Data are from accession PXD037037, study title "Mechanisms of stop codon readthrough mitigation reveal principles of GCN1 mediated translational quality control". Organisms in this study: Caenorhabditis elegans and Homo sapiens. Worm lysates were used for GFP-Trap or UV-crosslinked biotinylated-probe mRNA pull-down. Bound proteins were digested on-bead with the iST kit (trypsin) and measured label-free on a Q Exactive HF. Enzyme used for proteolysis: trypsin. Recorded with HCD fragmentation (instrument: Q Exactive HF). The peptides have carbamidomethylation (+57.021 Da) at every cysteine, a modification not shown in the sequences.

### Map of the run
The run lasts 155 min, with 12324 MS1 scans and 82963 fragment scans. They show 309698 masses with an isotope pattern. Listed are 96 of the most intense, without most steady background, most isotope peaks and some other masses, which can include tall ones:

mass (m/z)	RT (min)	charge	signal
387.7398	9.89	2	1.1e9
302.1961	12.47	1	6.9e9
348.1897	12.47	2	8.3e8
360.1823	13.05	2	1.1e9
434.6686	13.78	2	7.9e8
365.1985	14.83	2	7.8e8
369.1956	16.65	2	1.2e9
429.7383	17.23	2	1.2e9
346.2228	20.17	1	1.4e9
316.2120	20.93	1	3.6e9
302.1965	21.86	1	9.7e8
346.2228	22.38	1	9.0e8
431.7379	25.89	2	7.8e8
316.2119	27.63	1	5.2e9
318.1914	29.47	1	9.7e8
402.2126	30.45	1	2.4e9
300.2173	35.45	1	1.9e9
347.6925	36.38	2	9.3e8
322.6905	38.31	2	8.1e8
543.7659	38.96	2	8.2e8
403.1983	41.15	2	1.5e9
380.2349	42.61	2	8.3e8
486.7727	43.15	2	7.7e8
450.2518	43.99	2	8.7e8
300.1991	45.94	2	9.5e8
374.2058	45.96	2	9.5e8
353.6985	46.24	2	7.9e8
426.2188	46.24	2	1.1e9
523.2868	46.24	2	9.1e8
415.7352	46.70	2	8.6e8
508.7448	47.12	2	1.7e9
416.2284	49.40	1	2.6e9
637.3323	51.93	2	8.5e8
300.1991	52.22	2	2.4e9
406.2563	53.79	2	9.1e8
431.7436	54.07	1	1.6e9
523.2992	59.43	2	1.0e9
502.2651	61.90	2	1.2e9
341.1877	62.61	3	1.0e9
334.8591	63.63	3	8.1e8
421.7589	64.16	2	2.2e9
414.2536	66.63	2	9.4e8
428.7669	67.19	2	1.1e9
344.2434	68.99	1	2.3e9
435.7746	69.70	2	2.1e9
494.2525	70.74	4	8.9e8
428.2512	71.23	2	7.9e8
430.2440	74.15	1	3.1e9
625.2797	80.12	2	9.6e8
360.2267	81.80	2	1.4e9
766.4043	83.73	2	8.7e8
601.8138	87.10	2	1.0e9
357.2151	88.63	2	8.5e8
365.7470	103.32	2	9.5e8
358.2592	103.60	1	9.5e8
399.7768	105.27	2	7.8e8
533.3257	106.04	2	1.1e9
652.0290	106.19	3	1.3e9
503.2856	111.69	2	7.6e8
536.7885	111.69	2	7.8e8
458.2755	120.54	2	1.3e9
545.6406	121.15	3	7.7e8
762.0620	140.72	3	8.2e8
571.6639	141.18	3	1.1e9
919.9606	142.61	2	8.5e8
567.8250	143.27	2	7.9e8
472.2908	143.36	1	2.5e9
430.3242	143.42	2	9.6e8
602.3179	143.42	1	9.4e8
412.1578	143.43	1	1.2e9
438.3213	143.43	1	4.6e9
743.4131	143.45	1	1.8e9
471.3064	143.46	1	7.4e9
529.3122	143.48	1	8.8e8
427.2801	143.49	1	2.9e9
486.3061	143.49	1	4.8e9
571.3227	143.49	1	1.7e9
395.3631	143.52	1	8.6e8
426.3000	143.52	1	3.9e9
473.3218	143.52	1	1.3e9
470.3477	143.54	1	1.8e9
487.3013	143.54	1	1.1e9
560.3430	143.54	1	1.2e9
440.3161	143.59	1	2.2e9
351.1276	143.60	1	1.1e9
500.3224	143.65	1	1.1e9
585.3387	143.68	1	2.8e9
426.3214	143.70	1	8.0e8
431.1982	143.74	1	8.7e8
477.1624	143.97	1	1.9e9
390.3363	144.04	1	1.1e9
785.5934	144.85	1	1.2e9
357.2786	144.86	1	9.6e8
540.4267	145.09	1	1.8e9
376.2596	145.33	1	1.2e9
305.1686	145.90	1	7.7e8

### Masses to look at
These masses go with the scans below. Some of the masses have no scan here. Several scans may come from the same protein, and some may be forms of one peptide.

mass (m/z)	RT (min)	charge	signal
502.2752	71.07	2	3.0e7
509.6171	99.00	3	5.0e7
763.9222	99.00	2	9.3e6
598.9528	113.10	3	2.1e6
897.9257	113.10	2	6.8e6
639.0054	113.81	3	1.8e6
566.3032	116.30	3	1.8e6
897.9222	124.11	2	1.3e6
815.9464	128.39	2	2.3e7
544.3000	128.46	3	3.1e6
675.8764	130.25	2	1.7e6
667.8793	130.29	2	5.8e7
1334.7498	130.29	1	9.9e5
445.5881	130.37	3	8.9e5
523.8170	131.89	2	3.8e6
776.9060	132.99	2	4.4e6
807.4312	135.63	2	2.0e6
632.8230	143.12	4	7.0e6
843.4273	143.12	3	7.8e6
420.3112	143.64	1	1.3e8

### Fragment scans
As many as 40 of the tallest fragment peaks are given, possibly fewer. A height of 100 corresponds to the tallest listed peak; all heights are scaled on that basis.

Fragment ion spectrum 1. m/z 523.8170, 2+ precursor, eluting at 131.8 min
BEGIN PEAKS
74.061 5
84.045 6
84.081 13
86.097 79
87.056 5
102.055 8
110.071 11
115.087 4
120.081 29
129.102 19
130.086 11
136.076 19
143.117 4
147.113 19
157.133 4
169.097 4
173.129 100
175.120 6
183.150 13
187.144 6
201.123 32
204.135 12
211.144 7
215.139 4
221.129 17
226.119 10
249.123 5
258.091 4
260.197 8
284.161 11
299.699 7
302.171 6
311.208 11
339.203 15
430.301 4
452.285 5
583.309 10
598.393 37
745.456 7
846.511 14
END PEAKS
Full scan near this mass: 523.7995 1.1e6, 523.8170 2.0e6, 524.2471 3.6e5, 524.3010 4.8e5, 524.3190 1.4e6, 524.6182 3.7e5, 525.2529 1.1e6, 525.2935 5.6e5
Assigned peaks:
* 147.113 = y1
* 260.197 = y2
* 430.301 = y4
* 598.393 = y6
* 299.699 = y6(2+)
* 745.456 = y7
* 846.511 = y8
* 201.123 = b2
* 302.171 = b3
* 129.102 = y1-H2O
* 130.086 = y1-NH3
* 284.161 = b3-H2O
* 173.129 = a2
* 169.097 = int(PA)
* 187.144 = int(IT-CO)
* 215.139 = int(IT)
* 221.129 = int(TF-CO)
* 226.119 = int(PAG)
* 249.123 = int(TF)
* 339.203 = int(PAGI)
* 452.285 = int(PAGIL)
* 74.061 = immonium T
* 84.081 = immonium K-NH3
* 86.097 = immonium L/I
* 120.081 = immonium F
First choice: SITFPAGILK
Assignment confidence: near certain
Source protein: Peptidase_M13_N domain-containing protein (nep-17, O45569)

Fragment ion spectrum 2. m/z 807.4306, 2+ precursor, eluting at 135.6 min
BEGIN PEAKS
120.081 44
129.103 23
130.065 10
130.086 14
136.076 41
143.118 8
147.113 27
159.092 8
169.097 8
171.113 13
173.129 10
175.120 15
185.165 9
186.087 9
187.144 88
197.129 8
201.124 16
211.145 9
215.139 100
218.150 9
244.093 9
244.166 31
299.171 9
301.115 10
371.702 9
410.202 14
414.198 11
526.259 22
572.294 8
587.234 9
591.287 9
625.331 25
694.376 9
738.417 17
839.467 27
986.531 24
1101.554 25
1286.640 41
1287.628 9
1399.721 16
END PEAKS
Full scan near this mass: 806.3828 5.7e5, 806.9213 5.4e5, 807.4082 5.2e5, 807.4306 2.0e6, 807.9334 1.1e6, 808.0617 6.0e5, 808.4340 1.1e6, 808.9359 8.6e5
Assigned peaks:
* 147.113 = y1
* 244.166 = y2
* 526.259 = y6
* 625.331 = y7
* 738.417 = y8
* 839.467 = y9
* 986.531 = y10
* 1101.554 = y11
* 1286.640 = y13
* 1399.721 = y14
* 215.139 = b2
* 129.103 = y1-H2O
* 130.086 = y1-NH3
* 197.129 = b2-H2O
* 187.144 = a2
* 143.118 = int(IG-CO)
* 169.097 = int(AP)
* 171.113 = int(IG)
* 186.087 = int(GQ)
* 244.093 = int(QD)
* 299.171 = int(IGQ)
* 301.115 = int(GQD)
* 414.198 = int(IGQD)
* 120.081 = immonium F
First choice: TLIGQDFTLVN(-17.03)GGAPK
Assignment confidence: likely
Source protein: Peptidase_M13_N domain-containing protein (nep-17, O45569), if the peptide is right

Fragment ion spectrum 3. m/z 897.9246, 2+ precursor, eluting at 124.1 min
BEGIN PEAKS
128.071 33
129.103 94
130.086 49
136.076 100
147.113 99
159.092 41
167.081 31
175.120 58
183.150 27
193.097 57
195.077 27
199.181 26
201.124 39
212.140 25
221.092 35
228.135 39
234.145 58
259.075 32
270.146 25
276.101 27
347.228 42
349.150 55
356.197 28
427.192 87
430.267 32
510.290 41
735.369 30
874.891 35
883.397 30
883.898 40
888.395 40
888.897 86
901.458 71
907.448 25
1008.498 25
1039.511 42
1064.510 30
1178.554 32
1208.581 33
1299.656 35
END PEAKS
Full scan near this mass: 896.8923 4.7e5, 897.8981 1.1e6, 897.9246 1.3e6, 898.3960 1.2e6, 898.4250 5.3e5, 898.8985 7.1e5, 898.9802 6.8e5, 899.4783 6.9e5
Assigned peaks:
* 147.113 = y1
* 234.145 = y2
* 347.228 = y3
* 510.290 = y4
* 1039.511 = y9
* 1299.656 = y11
* 221.092 = b2
* 349.150 = b3
* 129.103 = y1-H2O
* 130.086 = y1-NH3
* 907.448 = y8-NH3
* 193.097 = a2
* 136.076 = immonium Y
First choice: GYQM(+15.99)FIDQNTAYLSK
Assignment confidence: near certain
Source protein: Peptidase_M13_N domain-containing protein (nep-17, O45569)

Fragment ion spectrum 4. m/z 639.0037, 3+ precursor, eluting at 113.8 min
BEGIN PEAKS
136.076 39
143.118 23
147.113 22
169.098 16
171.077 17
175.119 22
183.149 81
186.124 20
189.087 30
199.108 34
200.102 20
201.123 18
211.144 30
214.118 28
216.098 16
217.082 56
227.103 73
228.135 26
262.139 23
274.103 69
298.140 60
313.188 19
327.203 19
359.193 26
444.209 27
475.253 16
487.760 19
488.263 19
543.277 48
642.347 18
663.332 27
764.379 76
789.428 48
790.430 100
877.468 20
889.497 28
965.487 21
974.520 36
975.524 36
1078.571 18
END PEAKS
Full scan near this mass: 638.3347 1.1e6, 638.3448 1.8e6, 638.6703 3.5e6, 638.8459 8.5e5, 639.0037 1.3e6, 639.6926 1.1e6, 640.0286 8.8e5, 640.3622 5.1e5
Assigned peaks:
* 147.113 = y1
* 262.139 = y2
* 475.253 = y4
* 663.332 = y6
* 764.379 = y7
* 877.468 = y8
* 974.520 = y9
* 487.760 = y9(2+)
* 217.082 = b2
* 444.209 = b4
* 543.277 = b5
* 642.347 = b6
* 189.087 = a2
* 298.140 = int(PEA)
* 313.188 = int(NVV)
* 327.203 = int(INV)
* 488.263 = y9(2+) 13C
* 975.524 = y9 13C
First choice: TDINVVPEAPITSTNVDK isolated at M+2
Assignment confidence: near certain
Source protein: Peptidase_M13_N domain-containing protein (nep-17, O45569)

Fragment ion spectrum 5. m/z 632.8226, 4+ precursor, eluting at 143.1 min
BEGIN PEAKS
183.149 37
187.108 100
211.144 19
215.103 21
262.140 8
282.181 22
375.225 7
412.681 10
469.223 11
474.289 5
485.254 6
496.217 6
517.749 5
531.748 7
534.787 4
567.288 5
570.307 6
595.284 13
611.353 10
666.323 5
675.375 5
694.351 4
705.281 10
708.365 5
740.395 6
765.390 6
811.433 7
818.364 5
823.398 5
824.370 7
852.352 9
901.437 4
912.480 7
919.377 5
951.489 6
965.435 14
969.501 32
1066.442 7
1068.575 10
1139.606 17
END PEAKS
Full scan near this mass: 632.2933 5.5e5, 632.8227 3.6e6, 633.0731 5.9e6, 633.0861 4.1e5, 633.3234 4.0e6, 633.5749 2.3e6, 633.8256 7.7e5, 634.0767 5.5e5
Assigned peaks:
* 262.140 = y2
* 375.225 = y3
* 474.289 = y4
* 611.353 = y5
* 740.395 = y6
* 811.433 = y7
* 912.480 = y8
* 969.501 = y9
* 485.254 = y9(2+)
* 1068.575 = y10
* 534.787 = y10(2+)
* 1139.606 = y11
* 570.307 = y11(2+)
* 675.375 = y13(2+)
* 215.103 = b2
* 919.377 = b7
* 1066.442 = b8
* 951.489 = y9-H2O
* 187.108 = a2
* 183.149 = int(LP-CO)
* 211.144 = int(LP)
* 282.181 = int(PIA)
First choice: DVFSWHM(+15.99)FLPIAVGTAEHVLDK
Assignment confidence: near certain
Source protein: Peptidase_M13_N domain-containing protein (nep-17, O45569)

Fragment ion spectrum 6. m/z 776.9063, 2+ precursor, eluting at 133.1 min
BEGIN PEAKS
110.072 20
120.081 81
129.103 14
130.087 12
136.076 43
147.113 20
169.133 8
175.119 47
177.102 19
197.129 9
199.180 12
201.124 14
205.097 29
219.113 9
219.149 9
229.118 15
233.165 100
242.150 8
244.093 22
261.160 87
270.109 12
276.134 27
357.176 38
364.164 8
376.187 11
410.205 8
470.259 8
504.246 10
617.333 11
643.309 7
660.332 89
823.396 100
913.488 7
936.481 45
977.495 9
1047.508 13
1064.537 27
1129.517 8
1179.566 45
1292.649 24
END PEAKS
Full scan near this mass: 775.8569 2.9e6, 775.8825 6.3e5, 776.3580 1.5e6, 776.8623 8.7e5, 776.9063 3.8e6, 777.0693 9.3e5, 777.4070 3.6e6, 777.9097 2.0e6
Assigned peaks:
* 175.119 = y1
* 660.332 = y6
* 823.396 = y7
* 936.481 = y8
* 1064.537 = y9
* 1179.566 = y10
* 1292.649 = y11
* 261.160 = b2
* 617.333 = b5
* 643.309 = y6-NH3
* 1047.508 = y9-NH3
* 233.165 = a2
* 201.124 = int(ID-CO)
* 229.118 = int(ID)
* 242.150 = int(QI)
* 244.093 = int(DQ)
* 357.176 = int(IDQ)
* 376.187 = int(FID)
* 470.259 = int(IDQI)
* 504.246 = int(FIDQ)
* 120.081 = immonium F
* 136.076 = immonium Y
First choice: LFIDQIYPTATDR
Assignment confidence: near certain
Source protein: Peptidase_M13_N domain-containing protein (nep-17, O45569)

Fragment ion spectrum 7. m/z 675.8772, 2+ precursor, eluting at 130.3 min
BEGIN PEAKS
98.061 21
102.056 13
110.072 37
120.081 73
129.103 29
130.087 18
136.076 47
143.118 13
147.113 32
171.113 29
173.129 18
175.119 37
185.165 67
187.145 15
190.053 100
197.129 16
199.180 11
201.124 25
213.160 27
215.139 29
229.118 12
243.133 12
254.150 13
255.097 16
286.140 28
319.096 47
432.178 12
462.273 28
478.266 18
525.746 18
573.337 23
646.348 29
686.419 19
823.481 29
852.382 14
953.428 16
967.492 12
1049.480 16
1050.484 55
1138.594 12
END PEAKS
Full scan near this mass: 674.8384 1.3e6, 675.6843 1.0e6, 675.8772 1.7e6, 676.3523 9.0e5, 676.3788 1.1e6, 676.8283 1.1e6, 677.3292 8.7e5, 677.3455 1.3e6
Assigned peaks:
* 147.113 = y1
* 478.266 = y4
* 1138.594 = y10
* 213.160 = b2
* 129.103 = y1-H2O
* 130.087 = y1-NH3
* 185.165 = a2
* 120.081 = immonium F
First choice: VLGTIQNFP(+15.99)AFK
Assignment confidence: long shot
Source protein: Peptidase_M13_N domain-containing protein (nep-17, O45569), if the peptide is right

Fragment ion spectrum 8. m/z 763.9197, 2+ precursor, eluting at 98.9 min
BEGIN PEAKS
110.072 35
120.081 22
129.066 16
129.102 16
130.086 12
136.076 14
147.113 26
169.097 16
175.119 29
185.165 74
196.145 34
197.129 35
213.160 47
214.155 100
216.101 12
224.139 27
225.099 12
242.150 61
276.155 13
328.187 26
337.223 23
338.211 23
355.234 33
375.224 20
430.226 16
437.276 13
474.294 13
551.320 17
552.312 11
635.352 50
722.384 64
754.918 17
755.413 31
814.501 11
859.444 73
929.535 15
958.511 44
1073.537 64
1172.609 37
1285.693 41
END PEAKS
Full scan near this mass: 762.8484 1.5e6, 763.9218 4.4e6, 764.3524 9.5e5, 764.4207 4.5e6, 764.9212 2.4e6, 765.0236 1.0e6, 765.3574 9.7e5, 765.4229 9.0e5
Assigned peaks:
* 175.119 = y1
* 635.352 = y5
* 722.384 = y6
* 859.444 = y7
* 430.226 = y7(2+)
* 958.511 = y8
* 1073.537 = y9
* 1172.609 = y10
* 1285.693 = y11
* 242.150 = b2
* 355.234 = b3
* 224.139 = b2-H2O
* 337.223 = b3-H2O
* 338.211 = b3-NH3
* 437.276 = b4-NH3
* 551.320 = b5-H2O
* 214.155 = a2
* 754.918 = precursor-H2O(2+)
* 755.413 = precursor-NH3(2+)
* 185.165 = int(LV-CO)
* 213.160 = int(LV)
* 225.099 = int(HS)
* 328.187 = int(LVD)
* 110.072 = immonium H
* 136.076 = immonium Y
First choice: QILVDVHSPSIYR
Assignment confidence: near certain
Source protein: Peptidase_M13_N domain-containing protein (nep-17, O45569)

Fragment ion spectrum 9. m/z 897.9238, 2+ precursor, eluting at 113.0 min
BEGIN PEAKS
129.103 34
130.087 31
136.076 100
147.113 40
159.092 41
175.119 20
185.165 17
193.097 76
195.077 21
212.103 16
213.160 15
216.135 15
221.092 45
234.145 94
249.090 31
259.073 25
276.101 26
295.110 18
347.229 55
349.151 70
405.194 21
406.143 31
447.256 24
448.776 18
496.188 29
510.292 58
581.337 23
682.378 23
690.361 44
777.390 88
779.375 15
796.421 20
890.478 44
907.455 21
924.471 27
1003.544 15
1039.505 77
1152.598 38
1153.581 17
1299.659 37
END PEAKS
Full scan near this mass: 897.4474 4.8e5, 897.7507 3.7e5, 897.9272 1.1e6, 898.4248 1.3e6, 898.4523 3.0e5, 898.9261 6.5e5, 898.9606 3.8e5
The same precursor as scan 3, but 11 min earlier. Shared peaks include scan 3's b2, b3, y1, y2, y3, y4, y9 and y11.
Assigned peaks:
* 147.113 = y1
* 234.145 = y2
* 347.229 = y3
* 510.292 = y4
* 682.378 = y6
* 796.421 = y7
* 924.471 = y8
* 1039.505 = y9
* 1152.598 = y10
* 1299.659 = y11
* 221.092 = b2
* 349.151 = b3
* 496.188 = b4
* 129.103 = y1-H2O
* 130.087 = y1-NH3
* 216.135 = y2-H2O
* 907.455 = y8-NH3
* 779.375 = y13-NH3(2+)
* 193.097 = a2
* 276.101 = int(QM(+15.99))
* 295.110 = int(M(+15.99)F)
* 136.076 = immonium Y
First choice: GYQM(+15.99)FIDQNTAYLSK
Assignment confidence: near certain
Source protein: Peptidase_M13_N domain-containing protein (nep-17, O45569)

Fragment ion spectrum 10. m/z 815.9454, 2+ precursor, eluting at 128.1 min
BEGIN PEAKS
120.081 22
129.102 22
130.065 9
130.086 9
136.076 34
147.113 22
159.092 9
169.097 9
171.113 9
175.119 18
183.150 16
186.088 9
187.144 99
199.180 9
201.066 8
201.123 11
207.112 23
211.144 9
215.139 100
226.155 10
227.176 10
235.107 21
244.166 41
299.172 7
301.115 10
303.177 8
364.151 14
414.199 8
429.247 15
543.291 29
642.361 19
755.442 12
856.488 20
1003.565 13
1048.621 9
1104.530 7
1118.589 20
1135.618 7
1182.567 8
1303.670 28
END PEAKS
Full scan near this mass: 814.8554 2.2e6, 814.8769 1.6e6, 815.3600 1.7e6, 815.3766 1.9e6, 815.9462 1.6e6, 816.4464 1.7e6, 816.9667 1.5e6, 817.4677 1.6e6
Assigned peaks:
* 147.113 = y1
* 244.166 = y2
* 429.247 = y5
* 543.291 = y6
* 642.361 = y7
* 755.442 = y8
* 856.488 = y9
* 1003.565 = y10
* 1118.589 = y11
* 1303.670 = y13
* 215.139 = b2
* 129.102 = y1-H2O
* 130.086 = y1-NH3
* 226.155 = y2-H2O
* 187.144 = a2
* 169.097 = int(AP)
* 171.113 = int(IG)
* 186.088 = int(GQ)
* 199.180 = int(LI-CO)
* 227.176 = int(LI)
* 299.172 = int(IGQ)
* 301.115 = int(GQD)
* 364.151 = int(DFT)
* 414.199 = int(IGQD)
* 120.081 = immonium F
First choice: TLIGQDFTLVNGGAPK
Assignment confidence: near certain
Source protein: Peptidase_M13_N domain-containing protein (nep-17, O45569)

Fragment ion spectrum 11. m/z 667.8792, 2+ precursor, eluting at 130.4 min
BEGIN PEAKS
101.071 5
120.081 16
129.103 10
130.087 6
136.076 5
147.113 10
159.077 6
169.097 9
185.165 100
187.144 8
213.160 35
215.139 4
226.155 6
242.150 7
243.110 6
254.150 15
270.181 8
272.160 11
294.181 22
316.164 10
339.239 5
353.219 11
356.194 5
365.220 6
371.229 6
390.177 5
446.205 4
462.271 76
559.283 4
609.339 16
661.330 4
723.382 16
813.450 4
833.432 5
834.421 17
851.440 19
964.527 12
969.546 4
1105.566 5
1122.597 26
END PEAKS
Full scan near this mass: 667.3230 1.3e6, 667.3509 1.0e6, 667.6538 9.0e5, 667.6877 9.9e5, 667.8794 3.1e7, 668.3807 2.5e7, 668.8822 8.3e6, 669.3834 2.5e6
Assigned peaks:
* 147.113 = y1
* 294.181 = y2
* 365.220 = y3
* 462.271 = y4
* 609.339 = y5
* 723.382 = y6
* 851.440 = y7
* 964.527 = y8
* 1122.597 = y10
* 213.160 = b2
* 270.181 = b3
* 371.229 = b4
* 129.103 = y1-H2O
* 130.087 = y1-NH3
* 834.421 = y7-NH3
* 1105.566 = y10-NH3
* 353.219 = b4-H2O
* 185.165 = a2
* 159.077 = int(GT)
* 169.097 = int(PA)
* 187.144 = int(TI-CO)
* 215.139 = int(TI)
* 242.150 = int(IQ)
* 243.110 = int(QN)
* 254.150 = int(LGT-H2O)
* 272.160 = int(LGT)
* 316.164 = int(FPA)
* 356.194 = int(IQN)
* 390.177 = int(QNF)
* 101.071 = immonium Q
* 120.081 = immonium F
First choice: VLGTIQNFPAFK
Assignment confidence: near certain
Source protein: Peptidase_M13_N domain-containing protein (nep-17, O45569)

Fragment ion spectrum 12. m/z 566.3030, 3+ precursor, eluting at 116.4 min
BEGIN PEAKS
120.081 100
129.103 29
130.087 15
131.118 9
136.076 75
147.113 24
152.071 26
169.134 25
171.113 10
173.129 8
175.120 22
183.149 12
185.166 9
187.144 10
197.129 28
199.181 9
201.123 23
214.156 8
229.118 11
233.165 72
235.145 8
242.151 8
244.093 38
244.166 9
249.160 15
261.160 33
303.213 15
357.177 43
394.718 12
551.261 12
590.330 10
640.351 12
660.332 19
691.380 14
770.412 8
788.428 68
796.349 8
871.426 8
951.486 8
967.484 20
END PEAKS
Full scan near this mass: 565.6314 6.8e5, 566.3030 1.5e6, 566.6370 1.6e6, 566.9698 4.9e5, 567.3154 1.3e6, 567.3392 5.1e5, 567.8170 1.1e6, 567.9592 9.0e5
Assigned peaks: no ion series assigned
First choice: unknown

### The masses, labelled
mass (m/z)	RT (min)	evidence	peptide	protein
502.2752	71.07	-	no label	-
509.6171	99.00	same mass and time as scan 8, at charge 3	QILVDVHSPSIYR	nep-17
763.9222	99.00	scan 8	QILVDVHSPSIYR	nep-17
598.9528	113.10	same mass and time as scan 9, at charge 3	GYQM(+15.99)FIDQNTAYLSK	nep-17
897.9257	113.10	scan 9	GYQM(+15.99)FIDQNTAYLSK	nep-17
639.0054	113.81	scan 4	TDINVVPEAPITSTNVDK isolated at M+2	nep-17
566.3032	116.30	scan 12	no label	-
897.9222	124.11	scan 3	GYQM(+15.99)FIDQNTAYLSK	nep-17
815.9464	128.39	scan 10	TLIGQDFTLVNGGAPK	nep-17
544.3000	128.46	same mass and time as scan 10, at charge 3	TLIGQDFTLVNGGAPK	nep-17
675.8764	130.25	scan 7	VLGTIQNFP(+15.99)AFK (only a guess)	nep-17, if the peptide is right
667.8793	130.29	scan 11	VLGTIQNFPAFK	nep-17
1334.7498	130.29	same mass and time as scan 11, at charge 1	VLGTIQNFPAFK	nep-17
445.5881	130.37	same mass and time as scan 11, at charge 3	VLGTIQNFPAFK	nep-17
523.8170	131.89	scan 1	SITFPAGILK	nep-17
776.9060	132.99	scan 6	LFIDQIYPTATDR	nep-17
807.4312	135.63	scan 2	TLIGQDFTLVN(-17.03)GGAPK (uncertain)	nep-17, if the peptide is right
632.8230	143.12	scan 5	DVFSWHM(+15.99)FLPIAVGTAEHVLDK	nep-17
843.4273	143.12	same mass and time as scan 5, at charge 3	DVFSWHM(+15.99)FLPIAVGTAEHVLDK	nep-17
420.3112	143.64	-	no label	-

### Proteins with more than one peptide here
- Scans 1, 3, 4, 5, 6, 8, 9, 10 and 11: 8 peptides of Peptidase_M13_N domain-containing protein (nep-17, O45569). These scans cover residues 358-379, 496-508, 628-637, 790-814, 848-865, 973-988 and 1026-1040 of its 1589 residues. Scans 2 and 7 may belong here too.